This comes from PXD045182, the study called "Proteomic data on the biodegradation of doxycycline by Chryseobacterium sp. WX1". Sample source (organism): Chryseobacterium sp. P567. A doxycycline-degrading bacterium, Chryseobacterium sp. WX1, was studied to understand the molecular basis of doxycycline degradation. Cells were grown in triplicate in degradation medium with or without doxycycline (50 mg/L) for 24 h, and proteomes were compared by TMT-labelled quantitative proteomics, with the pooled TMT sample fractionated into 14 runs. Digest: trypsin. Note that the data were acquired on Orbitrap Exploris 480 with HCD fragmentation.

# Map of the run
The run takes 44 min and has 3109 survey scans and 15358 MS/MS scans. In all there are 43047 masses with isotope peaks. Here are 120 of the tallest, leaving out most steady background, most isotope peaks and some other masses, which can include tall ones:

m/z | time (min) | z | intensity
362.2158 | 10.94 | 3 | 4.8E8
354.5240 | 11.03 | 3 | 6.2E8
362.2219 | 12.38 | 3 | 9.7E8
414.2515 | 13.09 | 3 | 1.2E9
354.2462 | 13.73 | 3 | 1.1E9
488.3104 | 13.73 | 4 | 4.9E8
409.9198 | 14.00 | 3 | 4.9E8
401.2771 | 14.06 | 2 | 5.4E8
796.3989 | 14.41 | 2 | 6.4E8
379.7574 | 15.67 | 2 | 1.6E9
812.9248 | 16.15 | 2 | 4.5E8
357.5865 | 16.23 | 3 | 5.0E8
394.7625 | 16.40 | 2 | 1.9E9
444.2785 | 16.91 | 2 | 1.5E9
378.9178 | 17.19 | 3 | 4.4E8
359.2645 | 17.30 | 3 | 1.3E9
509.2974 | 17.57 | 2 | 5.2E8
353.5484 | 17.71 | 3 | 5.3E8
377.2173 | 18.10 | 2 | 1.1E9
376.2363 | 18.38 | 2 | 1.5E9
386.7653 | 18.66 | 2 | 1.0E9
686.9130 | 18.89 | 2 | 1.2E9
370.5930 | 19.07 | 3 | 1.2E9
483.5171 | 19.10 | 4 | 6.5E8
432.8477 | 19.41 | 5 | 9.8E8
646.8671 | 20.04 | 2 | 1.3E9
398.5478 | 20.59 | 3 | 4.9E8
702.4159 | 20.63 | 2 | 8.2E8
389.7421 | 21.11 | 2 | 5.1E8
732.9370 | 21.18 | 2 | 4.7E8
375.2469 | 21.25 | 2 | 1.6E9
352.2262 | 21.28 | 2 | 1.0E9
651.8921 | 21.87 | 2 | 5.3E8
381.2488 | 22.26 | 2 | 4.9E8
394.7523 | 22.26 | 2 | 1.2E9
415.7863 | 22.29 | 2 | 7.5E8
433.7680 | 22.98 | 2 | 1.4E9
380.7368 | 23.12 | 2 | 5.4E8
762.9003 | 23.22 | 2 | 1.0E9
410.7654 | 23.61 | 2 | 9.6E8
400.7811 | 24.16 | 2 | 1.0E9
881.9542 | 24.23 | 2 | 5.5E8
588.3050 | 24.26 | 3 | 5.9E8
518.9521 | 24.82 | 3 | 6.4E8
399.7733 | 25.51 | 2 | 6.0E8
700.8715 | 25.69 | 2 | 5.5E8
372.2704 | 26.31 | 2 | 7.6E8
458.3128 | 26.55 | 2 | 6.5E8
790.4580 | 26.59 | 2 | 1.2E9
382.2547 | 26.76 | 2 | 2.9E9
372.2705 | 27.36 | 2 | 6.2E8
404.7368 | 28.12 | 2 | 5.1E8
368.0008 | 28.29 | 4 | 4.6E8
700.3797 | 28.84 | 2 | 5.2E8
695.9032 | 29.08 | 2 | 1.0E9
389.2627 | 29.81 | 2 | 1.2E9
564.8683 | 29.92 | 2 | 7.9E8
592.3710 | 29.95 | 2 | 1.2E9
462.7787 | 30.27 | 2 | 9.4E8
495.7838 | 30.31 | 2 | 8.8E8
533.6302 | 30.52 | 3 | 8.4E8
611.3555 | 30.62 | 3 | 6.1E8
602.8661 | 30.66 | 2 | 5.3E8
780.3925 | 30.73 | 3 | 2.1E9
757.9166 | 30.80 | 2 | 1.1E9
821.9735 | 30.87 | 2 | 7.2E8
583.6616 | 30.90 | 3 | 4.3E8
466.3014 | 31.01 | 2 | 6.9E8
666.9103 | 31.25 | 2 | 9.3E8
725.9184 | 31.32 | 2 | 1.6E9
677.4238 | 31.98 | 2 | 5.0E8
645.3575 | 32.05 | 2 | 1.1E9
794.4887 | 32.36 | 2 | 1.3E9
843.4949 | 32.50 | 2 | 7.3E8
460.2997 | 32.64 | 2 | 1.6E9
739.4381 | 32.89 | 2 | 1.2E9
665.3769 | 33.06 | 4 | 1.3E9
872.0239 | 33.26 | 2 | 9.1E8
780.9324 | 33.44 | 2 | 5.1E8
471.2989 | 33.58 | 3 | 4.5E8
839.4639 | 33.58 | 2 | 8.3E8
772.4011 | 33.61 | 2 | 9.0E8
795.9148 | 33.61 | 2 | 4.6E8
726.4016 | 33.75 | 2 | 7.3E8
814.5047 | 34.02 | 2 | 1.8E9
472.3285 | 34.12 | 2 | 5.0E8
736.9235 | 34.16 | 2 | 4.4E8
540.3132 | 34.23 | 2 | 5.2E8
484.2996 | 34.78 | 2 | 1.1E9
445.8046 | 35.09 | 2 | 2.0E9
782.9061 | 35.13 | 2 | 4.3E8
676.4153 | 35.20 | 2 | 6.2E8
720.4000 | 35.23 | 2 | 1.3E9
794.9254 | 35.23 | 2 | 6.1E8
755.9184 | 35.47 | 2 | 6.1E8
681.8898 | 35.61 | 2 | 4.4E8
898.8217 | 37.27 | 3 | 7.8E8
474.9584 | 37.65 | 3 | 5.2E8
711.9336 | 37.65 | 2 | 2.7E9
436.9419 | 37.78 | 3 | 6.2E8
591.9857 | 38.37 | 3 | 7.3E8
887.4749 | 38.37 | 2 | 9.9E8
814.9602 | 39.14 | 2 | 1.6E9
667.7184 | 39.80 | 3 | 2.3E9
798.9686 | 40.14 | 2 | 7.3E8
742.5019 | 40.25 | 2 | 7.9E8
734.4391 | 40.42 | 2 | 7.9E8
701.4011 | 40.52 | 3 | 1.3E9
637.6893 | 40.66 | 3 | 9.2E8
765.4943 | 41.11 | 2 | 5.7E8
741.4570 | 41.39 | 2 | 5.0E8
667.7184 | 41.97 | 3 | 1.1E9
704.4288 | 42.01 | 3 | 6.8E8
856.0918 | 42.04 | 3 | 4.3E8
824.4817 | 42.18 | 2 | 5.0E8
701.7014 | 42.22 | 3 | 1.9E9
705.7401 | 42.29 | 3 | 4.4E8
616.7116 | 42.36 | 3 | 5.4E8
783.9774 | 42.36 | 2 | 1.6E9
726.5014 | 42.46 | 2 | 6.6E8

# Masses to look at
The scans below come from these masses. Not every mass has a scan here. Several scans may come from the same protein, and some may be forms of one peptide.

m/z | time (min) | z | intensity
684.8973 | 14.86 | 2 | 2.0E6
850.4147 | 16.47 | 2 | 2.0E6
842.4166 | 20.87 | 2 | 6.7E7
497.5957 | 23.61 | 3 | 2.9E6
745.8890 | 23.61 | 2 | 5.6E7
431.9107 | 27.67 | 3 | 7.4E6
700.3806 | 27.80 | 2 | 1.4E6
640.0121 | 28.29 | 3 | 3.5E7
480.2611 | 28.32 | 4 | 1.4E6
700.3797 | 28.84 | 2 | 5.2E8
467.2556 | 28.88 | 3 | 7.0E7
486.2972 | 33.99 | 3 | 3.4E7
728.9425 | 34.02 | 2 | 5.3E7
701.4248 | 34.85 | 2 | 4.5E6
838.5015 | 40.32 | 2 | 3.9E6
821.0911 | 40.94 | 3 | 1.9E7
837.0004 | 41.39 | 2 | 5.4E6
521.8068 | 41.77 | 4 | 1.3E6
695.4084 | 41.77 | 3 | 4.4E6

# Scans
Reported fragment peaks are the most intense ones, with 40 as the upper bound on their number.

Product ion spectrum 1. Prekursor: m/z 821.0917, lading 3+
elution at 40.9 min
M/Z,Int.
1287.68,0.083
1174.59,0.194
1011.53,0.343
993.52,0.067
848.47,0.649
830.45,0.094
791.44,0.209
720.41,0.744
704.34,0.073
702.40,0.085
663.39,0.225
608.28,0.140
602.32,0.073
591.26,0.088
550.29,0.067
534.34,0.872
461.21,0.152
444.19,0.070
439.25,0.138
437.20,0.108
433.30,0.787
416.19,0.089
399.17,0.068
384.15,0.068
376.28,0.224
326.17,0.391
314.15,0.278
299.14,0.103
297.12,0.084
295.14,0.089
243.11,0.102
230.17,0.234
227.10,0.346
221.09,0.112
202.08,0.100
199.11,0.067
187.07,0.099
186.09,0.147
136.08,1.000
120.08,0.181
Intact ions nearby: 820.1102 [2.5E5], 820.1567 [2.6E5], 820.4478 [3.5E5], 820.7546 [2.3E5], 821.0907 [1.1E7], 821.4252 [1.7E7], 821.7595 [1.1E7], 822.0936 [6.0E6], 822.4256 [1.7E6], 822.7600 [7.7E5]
Likeliest peptide: ANQFFIQPEVLYYGAGETGK[TMT6plex], 0.99
Peak assignments: immonium F at 120.08, immonium Y at 136.08, b_2 at 186.09, internal-GE at 187.07, internal-PE-CO at 199.11, internal-YG at 221.09, internal-PE at 227.10, cleaved tag at 230.17, internal-NQ at 243.11, internal-FF at 295.14, b_3-NH3 at 297.12, b_3 at 314.15, internal-PEV at 326.17, y_1 at 376.28, internal-YYG at 384.15, y_2 at 433.30, internal-PEVL at 439.25, b_4-NH3 at 444.19, b_4 at 461.21, y_3 at 534.34, b_5-NH3 at 591.26, internal-PEVLY at 602.32, b_5 at 608.28, y_4 at 663.39, y_5-H2O at 702.40, b_6-NH3 at 704.34, y_5 at 720.41, y_6 at 791.44, y_7-H2O at 830.45, y_7 at 848.47, y_8-H2O at 993.52, y_8 at 1011.53, b_10 at 1174.59, b_11 at 1287.68

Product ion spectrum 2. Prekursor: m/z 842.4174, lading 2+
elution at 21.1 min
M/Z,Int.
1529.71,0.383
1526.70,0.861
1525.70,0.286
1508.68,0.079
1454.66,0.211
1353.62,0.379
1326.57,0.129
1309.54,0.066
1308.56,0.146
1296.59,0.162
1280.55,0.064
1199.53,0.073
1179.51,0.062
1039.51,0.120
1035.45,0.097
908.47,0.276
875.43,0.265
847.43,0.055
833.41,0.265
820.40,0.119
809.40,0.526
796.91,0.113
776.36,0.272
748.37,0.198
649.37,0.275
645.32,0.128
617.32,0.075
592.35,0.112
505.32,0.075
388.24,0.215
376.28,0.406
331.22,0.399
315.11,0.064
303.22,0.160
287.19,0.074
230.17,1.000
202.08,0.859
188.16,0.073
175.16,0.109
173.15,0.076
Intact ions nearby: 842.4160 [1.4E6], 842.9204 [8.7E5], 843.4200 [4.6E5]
Likeliest peptide: [TMT6plex]-TGPC[Carbamidomethyl]MVC[Carbamidomethyl]GSEK[TMT6plex], 0.99
Peak assignments: cleaved tag at 230.17, a_1 at 303.22, internal-GPC[Carbamidomethyl] at 315.11, b_1 at 331.22, y_1 at 376.28, b_2 at 388.24, y_2 at 505.32, y_3 at 592.35, a_4 at 617.32, b_4 at 645.32, y_4 at 649.37, a_5 at 748.37, b_5 at 776.36, y_5 at 809.40, parent-H2O^2+ at 833.41, a_6 at 847.43, b_6 at 875.43, y_6 at 908.47, b_7 at 1035.45, y_7 at 1039.51, b_9 at 1179.51, y_8 at 1199.53, y_9 at 1296.59, b_10 at 1308.56, y_10 at 1353.62

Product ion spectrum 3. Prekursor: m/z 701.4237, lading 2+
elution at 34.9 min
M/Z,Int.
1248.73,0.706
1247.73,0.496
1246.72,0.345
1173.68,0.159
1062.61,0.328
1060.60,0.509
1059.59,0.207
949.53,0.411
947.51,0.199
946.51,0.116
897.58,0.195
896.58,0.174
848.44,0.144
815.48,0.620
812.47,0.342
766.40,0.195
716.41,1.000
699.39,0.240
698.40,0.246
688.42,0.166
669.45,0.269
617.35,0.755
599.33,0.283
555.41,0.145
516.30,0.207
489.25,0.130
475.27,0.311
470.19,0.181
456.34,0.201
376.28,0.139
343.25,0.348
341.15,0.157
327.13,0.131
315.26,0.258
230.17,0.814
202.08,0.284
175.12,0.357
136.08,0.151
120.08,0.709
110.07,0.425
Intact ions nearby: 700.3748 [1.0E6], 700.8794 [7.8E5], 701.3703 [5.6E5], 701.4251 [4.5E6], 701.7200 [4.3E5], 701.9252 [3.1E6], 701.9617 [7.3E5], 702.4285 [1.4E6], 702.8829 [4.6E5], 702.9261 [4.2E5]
Likeliest peptide: [TMT6plex]-ILVNINPAYR, 0.99
Peak assignments: immonium Y at 136.08, y_1 at 175.12, cleaved tag at 230.17, a_1 at 315.26, b_1 at 343.25, b_2 at 456.34, y_4-NH3 at 489.25, b_3 at 555.41, b_4 at 669.45, b_6 at 896.58, b_6 isotope at 897.58, y_8 at 946.51, y_9 at 1059.59

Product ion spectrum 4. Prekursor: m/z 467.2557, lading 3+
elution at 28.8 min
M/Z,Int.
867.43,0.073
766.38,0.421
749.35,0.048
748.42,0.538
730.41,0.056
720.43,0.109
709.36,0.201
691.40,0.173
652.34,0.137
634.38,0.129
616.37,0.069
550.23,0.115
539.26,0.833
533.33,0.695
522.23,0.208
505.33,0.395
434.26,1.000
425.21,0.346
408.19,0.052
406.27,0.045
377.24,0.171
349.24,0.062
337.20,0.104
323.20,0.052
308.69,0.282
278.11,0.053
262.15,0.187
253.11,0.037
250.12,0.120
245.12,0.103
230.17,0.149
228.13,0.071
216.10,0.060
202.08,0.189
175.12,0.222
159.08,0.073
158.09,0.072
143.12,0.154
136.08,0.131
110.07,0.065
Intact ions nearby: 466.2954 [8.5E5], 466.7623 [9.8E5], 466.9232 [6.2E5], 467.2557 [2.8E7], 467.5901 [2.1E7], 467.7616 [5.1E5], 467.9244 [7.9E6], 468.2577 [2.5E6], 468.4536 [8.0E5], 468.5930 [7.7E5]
Likeliest peptide: [TMT6plex]-FGVTGGLNYSR, 0.99
Peak assignments: immonium Y at 136.08, y_1-NH3 at 158.09, internal-TG at 159.08, y_1 at 175.12, internal-TGG at 216.10, internal-LN at 228.13, cleaved tag at 230.17, y_2-NH3 at 245.12, internal-NY-CO at 250.12, y_2 at 262.15, internal-NY at 278.11, a_1 at 349.24, b_1 at 377.24, a_2 at 406.27, y_3-NH3 at 408.19, y_3 at 425.21, b_2 at 434.26, a_3 at 505.33, y_4-NH3 at 522.23, b_3 at 533.33, y_4 at 539.26, b_4-H2O at 616.37, b_4 at 634.38, y_5 at 652.34, b_5 at 691.40, y_6 at 709.36, a_6 at 720.43, b_6-H2O at 730.41, b_6 at 748.42, y_7-NH3 at 749.35, y_7 at 766.38, y_8 at 867.43

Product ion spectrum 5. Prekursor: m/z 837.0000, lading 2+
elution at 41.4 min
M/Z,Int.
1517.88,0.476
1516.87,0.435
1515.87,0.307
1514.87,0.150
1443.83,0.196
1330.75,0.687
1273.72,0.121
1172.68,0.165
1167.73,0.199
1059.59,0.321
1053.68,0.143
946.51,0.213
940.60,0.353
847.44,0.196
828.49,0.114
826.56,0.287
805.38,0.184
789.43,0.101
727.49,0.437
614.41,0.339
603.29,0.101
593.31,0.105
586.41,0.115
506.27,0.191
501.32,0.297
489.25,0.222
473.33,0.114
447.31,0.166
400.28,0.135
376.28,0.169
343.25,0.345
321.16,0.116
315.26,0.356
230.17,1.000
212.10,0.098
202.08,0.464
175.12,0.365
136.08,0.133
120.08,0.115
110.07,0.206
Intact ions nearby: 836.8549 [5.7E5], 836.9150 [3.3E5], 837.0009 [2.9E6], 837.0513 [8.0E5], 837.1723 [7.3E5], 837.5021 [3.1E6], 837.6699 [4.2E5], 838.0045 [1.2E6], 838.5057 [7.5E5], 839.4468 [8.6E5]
Relative to scan 3, this peptide measures about 271.15 Da heavier. The peaks in common include that scan's b_1, y_1, y_8 and y_9. Shifted by that mass: that scan's b_2 to 727.49 (b_5 here), b_3 to 826.56 (b_6 here), b_4 to 940.60 (b_7 here), b_6 to 1167.73 (b_9 here).
Likeliest peptide: [TMT6plex]-IGTILVNINPAYR, 0.99
Peak assignments: immonium Y at 136.08, y_1 at 175.12, internal-NP at 212.10, cleaved tag at 230.17, a_1 at 315.26, y_2-NH3 at 321.16, b_1 at 343.25, b_2 at 400.28, a_3 at 473.33, y_4-NH3 at 489.25, b_3 at 501.32, y_4 at 506.27, a_4 at 586.41, y_5-NH3 at 603.29, b_4 at 614.41, b_5 at 727.49, b_6 at 826.56, parent-NH3^2+ at 828.49, y_7 at 847.44, b_7 at 940.60, y_8 at 946.51, b_8 at 1053.68, y_9 at 1059.59, b_9 at 1167.73, y_10 at 1172.68, y_11 at 1273.72, y_12 at 1330.75

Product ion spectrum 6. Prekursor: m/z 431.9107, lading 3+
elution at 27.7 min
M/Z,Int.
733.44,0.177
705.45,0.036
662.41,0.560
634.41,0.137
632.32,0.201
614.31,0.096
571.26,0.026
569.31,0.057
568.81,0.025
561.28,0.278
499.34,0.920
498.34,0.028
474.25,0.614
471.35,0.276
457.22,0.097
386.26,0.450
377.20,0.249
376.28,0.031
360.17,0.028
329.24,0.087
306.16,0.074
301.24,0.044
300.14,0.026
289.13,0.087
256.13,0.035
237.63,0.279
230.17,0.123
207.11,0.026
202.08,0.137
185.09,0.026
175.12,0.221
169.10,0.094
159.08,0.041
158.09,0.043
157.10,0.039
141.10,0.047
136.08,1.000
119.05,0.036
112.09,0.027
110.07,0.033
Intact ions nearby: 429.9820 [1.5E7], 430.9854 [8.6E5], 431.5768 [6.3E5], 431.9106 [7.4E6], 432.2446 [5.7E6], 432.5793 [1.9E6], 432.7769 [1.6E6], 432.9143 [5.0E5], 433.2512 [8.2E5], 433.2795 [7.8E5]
Likeliest peptide: [TMT6plex]-VGLYASPAMR, 0.99
Peak assignments: immonium R-NH3 at 112.09, immonium Y at 136.08, internal-PA-CO at 141.10, internal-SP-CO at 157.10, y_1-NH3 at 158.09, internal-AS at 159.08, internal-PA at 169.10, y_1 at 175.12, internal-SP at 185.09, cleaved tag at 230.17, y_4^2+ at 237.63, internal-ASP at 256.13, y_2-NH3 at 289.13, internal-PAM at 300.14, a_1 at 301.24, y_2 at 306.16, b_1 at 329.24, y_3-NH3 at 360.17, y_3 at 377.20, b_2 at 386.26, y_4-NH3 at 457.22, a_3 at 471.35, y_4 at 474.25, b_3 at 499.34, y_5 at 561.28, y_6-H2O at 614.31, y_6 at 632.32, a_4 at 634.41, b_4 at 662.41, a_5 at 705.45, b_5 at 733.44

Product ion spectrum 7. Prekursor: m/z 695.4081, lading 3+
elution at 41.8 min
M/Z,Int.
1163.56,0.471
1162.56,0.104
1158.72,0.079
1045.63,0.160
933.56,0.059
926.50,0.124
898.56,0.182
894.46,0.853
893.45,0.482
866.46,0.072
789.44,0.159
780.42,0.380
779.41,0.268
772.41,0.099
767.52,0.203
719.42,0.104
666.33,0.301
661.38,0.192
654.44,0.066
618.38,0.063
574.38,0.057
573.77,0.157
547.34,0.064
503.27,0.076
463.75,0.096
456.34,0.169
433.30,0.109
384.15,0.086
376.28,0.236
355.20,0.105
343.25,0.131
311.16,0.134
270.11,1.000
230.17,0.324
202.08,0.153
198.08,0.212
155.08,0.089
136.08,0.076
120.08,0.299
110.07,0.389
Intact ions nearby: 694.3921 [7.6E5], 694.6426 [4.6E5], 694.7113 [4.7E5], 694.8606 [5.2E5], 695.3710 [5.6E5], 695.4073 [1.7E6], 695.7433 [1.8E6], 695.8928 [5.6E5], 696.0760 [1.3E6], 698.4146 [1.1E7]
Likeliest peptide: [TMT6plex]-IIPTLMFIHQNNGK[TMT6plex], 0.99
Peak assignments: immonium H at 110.07, immonium F at 120.08, cleaved tag at 230.17, b_1 at 343.25, y_1 at 376.28, y_2 at 433.30, b_2 at 456.34, y_6^2+ at 463.75, y_3 at 547.34, b_4 at 654.44, y_4 at 661.38, b_5 at 767.52, y_5-NH3 at 772.41, y_5 at 789.44, b_6 at 898.56, y_6 at 926.50, b_7 at 1045.63, b_8 at 1158.72

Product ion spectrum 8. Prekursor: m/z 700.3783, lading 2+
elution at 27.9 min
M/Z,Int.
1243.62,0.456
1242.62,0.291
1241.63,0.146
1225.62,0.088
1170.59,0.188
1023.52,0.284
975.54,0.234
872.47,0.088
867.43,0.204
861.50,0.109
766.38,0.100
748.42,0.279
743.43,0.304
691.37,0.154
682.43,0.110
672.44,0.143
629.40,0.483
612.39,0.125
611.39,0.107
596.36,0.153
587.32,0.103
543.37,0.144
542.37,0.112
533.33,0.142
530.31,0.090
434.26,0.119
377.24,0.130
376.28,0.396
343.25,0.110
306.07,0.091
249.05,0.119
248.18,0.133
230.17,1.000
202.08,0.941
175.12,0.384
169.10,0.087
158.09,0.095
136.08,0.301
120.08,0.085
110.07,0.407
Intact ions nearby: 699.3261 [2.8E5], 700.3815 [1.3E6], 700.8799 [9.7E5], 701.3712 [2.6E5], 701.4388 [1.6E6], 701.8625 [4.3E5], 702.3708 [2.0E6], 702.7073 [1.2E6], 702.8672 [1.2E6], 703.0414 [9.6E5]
Same neutral mass as scan 4, in a different charge state. Recurring here: that scan's b_1, b_2, b_3, b_6, y_1, y_7 and y_8.
Likeliest peptide: [TMT6plex]-FGVTGGLNYSR, 0.99
Peak assignments: immonium F at 120.08, immonium Y at 136.08, y_1-NH3 at 158.09, y_1 at 175.12, cleaved tag at 230.17, b_1 at 377.24, b_2 at 434.26, b_3 at 533.33, parent-H2O^2+ at 691.37, b_6 at 748.42, y_7 at 766.38, b_7 at 861.50, y_8 at 867.43, b_8 at 975.54, y_10 at 1023.52

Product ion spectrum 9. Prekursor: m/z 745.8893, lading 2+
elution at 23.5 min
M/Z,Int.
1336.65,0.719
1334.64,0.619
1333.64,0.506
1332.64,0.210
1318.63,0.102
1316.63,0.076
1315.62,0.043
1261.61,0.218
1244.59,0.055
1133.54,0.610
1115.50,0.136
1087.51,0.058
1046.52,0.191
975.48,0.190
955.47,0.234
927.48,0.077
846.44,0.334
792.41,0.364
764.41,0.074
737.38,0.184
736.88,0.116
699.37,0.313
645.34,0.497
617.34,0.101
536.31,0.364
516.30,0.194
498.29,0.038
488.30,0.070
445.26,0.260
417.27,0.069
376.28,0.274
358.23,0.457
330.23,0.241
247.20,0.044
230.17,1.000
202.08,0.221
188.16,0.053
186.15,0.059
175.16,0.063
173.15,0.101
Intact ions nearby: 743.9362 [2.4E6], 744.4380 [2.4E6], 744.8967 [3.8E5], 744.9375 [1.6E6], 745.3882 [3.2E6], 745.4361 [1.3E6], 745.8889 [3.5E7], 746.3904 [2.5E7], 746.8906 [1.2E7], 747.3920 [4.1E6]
Likeliest peptide: [TMT6plex]-QSAEFYC[Carbamidomethyl]K[TMT6plex], 0.99
Peak assignments: cleaved tag at 230.17, a_1 at 330.23, b_1 at 358.23, y_1 at 376.28, a_2 at 417.27, b_2 at 445.26, a_3 at 488.30, b_3-H2O at 498.29, b_3 at 516.30, y_2 at 536.31, a_4 at 617.34, b_4 at 645.34, y_3 at 699.37, parent-H2O^2+ at 736.88, parent-NH3^2+ at 737.38, a_5 at 764.41, b_5 at 792.41, y_4 at 846.44, a_6 at 927.48, b_6 at 955.47, y_5 at 975.48, y_6 at 1046.52, a_7 at 1087.51, b_7 at 1115.50, y_7 at 1133.54

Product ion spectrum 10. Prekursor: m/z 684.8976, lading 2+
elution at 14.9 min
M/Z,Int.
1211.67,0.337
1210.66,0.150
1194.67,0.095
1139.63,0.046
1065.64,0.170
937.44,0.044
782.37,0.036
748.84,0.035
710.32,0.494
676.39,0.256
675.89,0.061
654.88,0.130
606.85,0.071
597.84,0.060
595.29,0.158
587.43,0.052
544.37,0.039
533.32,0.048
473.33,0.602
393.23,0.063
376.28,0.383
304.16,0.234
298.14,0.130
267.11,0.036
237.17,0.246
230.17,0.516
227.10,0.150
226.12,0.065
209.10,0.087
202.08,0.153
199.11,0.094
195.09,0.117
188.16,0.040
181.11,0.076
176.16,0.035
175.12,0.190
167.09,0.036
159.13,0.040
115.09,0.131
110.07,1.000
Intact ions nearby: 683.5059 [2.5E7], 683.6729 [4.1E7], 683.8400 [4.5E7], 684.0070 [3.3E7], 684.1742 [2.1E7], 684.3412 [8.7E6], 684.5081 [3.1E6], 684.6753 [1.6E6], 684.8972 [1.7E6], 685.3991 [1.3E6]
Likeliest peptide: unidentified

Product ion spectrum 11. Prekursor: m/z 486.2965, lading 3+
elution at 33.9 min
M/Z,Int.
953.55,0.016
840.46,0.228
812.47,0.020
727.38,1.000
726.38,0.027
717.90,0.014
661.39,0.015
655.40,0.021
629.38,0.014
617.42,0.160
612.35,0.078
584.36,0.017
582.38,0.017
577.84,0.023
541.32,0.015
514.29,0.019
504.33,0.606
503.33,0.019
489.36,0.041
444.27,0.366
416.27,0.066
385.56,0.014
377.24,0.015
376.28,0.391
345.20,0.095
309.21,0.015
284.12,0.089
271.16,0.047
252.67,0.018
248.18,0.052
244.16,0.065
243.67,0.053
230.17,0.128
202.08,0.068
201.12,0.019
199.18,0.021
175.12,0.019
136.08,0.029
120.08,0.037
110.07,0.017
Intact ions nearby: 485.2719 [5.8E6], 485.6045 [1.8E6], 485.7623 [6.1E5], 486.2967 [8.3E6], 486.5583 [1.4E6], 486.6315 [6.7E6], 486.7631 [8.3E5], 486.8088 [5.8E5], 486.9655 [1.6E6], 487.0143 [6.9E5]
Likeliest peptide: [TMT6plex]-DVPADLLQK[TMT6plex], 0.99
Peak assignments: cleaved tag at 230.17, y_2-NH3^2+ at 244.16, y_2^2+ at 252.67, internal-PAD at 284.12, y_3^2+ at 309.21, b_1 at 345.20, y_1 at 376.28, a_2 at 416.27, b_2 at 444.27, y_2 at 504.33, b_3 at 541.32, a_4 at 584.36, b_4 at 612.35, y_3 at 617.42, b_5 at 727.38, a_6 at 812.47, b_6 at 840.46, b_7 at 953.55

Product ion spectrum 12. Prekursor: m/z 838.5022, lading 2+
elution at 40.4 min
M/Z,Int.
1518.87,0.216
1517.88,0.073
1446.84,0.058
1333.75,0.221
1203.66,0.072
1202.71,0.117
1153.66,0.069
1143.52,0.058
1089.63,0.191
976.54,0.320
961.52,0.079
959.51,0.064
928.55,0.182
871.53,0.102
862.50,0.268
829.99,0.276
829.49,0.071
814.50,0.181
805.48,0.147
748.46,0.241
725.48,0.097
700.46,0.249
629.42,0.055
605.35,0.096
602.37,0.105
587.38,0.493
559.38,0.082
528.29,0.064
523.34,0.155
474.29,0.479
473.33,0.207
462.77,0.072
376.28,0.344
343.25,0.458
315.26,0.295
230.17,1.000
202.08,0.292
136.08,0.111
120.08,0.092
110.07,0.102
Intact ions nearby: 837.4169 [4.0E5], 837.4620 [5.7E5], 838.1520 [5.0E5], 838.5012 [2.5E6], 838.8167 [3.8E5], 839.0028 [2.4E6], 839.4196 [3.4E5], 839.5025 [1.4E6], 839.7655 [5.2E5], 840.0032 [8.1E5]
Likeliest peptide: [TMT6plex]-IMLLNGGPQFK[TMT6plex], 0.99
Peak assignments: immonium F at 120.08, cleaved tag at 230.17, a_1 at 315.26, b_1 at 343.25, y_1 at 376.28, b_2 at 474.29, y_2 at 523.34, a_3 at 559.38, b_3 at 587.38, b_4 at 700.46, y_4 at 748.46, y_5 at 805.48, b_5 at 814.50, parent-H2O^2+ at 829.49, parent-NH3^2+ at 829.99, y_6 at 862.50, b_6 at 871.53, b_7 at 928.55, y_7-NH3 at 959.51, y_7 at 976.54, y_8 at 1089.63, b_9 at 1153.66, y_9 at 1202.71, y_10 at 1333.75

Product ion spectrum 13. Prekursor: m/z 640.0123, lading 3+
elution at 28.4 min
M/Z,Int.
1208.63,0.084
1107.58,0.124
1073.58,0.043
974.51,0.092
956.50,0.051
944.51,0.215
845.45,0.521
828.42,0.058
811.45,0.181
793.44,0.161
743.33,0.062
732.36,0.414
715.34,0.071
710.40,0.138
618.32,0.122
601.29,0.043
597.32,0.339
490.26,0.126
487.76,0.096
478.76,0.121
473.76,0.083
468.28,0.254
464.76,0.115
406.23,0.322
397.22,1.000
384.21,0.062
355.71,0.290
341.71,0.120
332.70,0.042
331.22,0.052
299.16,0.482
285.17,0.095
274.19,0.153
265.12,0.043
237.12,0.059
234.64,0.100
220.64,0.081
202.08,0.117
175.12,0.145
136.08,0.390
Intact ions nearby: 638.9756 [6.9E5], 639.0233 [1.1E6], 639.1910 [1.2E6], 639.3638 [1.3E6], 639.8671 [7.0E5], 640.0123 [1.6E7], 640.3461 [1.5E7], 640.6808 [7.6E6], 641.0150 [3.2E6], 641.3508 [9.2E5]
Likeliest peptide: [TMT6plex]-THELTYVLNQSEVR, 0.99
Peak assignments: immonium Y at 136.08, y_1 at 175.12, b_2^2+ at 234.64, y_4-NH3^2+ at 237.12, internal-TY at 265.12, y_2 at 274.19, b_3^2+ at 299.16, b_1 at 331.22, b_4^2+ at 355.71, b_5-H2O^2+ at 397.22, b_5^2+ at 406.23, b_2 at 468.28, b_6-H2O^2+ at 478.76, b_6^2+ at 487.76, y_4 at 490.26, b_3 at 597.32, y_5-NH3 at 601.29, y_5 at 618.32, b_4 at 710.40, y_6-NH3 at 715.34, y_6 at 732.36, b_5-H2O at 793.44, b_5 at 811.45, y_7-NH3 at 828.42, y_7 at 845.45, y_8 at 944.51, b_6-H2O at 956.50, b_6 at 974.51, b_7 at 1073.58, y_9 at 1107.58, y_10 at 1208.63

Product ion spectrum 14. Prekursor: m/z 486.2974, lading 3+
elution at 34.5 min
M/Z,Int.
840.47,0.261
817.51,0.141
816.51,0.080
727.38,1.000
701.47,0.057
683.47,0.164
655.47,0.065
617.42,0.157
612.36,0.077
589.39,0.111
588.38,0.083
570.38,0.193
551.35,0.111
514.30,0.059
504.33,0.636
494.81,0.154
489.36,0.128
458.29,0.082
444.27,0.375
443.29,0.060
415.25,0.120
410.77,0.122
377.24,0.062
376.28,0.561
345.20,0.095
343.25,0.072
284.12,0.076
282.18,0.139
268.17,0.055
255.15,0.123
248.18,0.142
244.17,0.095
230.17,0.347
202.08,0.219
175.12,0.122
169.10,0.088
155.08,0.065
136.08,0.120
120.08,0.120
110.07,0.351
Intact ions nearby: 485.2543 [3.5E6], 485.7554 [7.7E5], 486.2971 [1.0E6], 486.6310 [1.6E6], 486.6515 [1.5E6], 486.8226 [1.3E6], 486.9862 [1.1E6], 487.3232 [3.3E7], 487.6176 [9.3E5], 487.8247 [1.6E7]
The same precursor as scan 11. The peaks in common include that scan's b_1, b_2, b_4, b_5, b_6, y_1, y_2 and y_3.
Likeliest peptide: [TMT6plex]-DVPADLLQK[TMT6plex], 0.99
Peak assignments: internal-PA at 169.10, cleaved tag at 230.17, internal-VPA at 268.17, internal-PAD at 284.12, b_1 at 345.20, y_1 at 376.28, b_2 at 444.27, y_2 at 504.33, b_4 at 612.36, y_3 at 617.42, b_5 at 727.38, b_6 at 840.47

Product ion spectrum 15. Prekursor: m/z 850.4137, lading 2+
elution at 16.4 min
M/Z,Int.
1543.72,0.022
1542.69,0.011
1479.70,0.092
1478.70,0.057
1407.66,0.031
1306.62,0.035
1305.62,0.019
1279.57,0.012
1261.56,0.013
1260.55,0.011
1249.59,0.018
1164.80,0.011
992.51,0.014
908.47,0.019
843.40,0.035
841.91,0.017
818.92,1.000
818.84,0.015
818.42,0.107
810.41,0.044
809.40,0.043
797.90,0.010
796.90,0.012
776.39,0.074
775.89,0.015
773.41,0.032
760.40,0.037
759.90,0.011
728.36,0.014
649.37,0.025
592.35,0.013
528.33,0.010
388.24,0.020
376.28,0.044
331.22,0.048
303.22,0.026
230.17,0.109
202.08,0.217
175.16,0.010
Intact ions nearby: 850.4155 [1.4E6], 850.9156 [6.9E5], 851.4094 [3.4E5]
Relative to scan 2, the neutral mass is about 15.99 Da heavier. Shared peaks include that scan's b_1, b_2, y_1, y_3, y_4, y_5 and y_6.
Likeliest peptide: [TMT6plex]-TGPC[Carbamidomethyl]M[Oxidation]VC[Carbamidomethyl]GSEK[TMT6plex], 0.90
Peak assignments: cleaved tag at 230.17, a_1 at 303.22, b_1 at 331.22, y_1 at 376.28, b_2 at 388.24, y_3 at 592.35, y_4 at 649.37, b_5-CH4SO at 728.36, y_5 at 809.40, y_5 isotope at 810.41, parent-CH4SO^2+ at 818.42, parent-NH3^2+ at 841.91, y_6 at 908.47, b_10-CH4SO at 1260.55, b_10-CH4SO isotope at 1261.56, y_10-CH4SO at 1305.62

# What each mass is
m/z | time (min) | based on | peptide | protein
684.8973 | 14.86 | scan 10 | unlabelled | -
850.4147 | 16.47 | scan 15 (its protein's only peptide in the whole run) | [TMT6plex]-TGPC[Carbamidomethyl]M[Oxidation]VC[Carbamidomethyl]GSEK[TMT6plex] | NAD(P)H-dependent oxidoreductase subunit E (A0A411DPP5) (rests on one peptide)
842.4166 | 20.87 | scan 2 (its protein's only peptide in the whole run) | [TMT6plex]-TGPC[Carbamidomethyl]MVC[Carbamidomethyl]GSEK[TMT6plex] | NAD(P)H-dependent oxidoreductase subunit E (A0A411DPP5) (rests on one peptide)
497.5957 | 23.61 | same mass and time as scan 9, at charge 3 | [TMT6plex]-QSAEFYC[Carbamidomethyl]K[TMT6plex] | VOC family protein (A0A411DMD6)
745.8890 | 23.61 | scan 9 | [TMT6plex]-QSAEFYC[Carbamidomethyl]K[TMT6plex] | VOC family protein (A0A411DMD6)
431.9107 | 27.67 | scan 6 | [TMT6plex]-VGLYASPAMR | Ribokinase (A0A411DJS6)
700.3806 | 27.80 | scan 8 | [TMT6plex]-FGVTGGLNYSR | PorT family protein (A0A411DJL2)
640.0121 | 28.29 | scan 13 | [TMT6plex]-THELTYVLNQSEVR | AMP-binding protein (A0A411DJU1)
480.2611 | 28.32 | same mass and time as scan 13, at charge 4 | [TMT6plex]-THELTYVLNQSEVR | AMP-binding protein (A0A411DJU1)
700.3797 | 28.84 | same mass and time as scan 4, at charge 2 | [TMT6plex]-FGVTGGLNYSR | PorT family protein (A0A411DJL2)
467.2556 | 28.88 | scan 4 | [TMT6plex]-FGVTGGLNYSR | PorT family protein (A0A411DJL2)
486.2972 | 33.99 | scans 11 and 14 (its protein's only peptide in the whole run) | [TMT6plex]-DVPADLLQK[TMT6plex] | Doxx family protein (A0A0N1A060) (rests on one peptide)
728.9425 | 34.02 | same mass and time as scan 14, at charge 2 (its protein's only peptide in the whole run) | [TMT6plex]-DVPADLLQK[TMT6plex] | Doxx family protein (A0A0N1A060) (rests on one peptide)
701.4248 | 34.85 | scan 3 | [TMT6plex]-ILVNINPAYR | AMP-binding protein (A0A411DJU1)
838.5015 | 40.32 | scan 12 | [TMT6plex]-IMLLNGGPQFK[TMT6plex] | VOC family protein (A0A411DMD6)
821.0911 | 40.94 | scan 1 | ANQFFIQPEVLYYGAGETGK[TMT6plex] | PorT family protein (A0A411DJL2)
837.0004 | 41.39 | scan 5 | [TMT6plex]-IGTILVNINPAYR | AMP-binding protein (A0A411DJU1)
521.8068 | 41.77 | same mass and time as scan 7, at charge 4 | [TMT6plex]-IIPTLMFIHQNNGK[TMT6plex] | a variant or close relative of VOC family protein (A0A411DMD6)
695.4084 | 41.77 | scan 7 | [TMT6plex]-IIPTLMFIHQNNGK[TMT6plex] | a variant or close relative of VOC family protein (A0A411DMD6)

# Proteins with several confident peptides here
- Scans 1, 4 and 8: 2 peptides of PorT family protein (EU348_04925, A0A411DJL2, Chryseobacterium indologenes). These scans cover residues 27-37 and 64-83 of its 223 residues.
- Scans 3, 5 and 13: 3 peptides of AMP-binding protein (EU348_05250, A0A411DJU1, Chryseobacterium indologenes). These scans cover residues 92-118 of its 541 residues.
- Scans 7, 9 and 12: 3 peptides of VOC family protein (EU348_09785, A0A411DMD6, Chryseobacterium indologenes) or of its close relatives.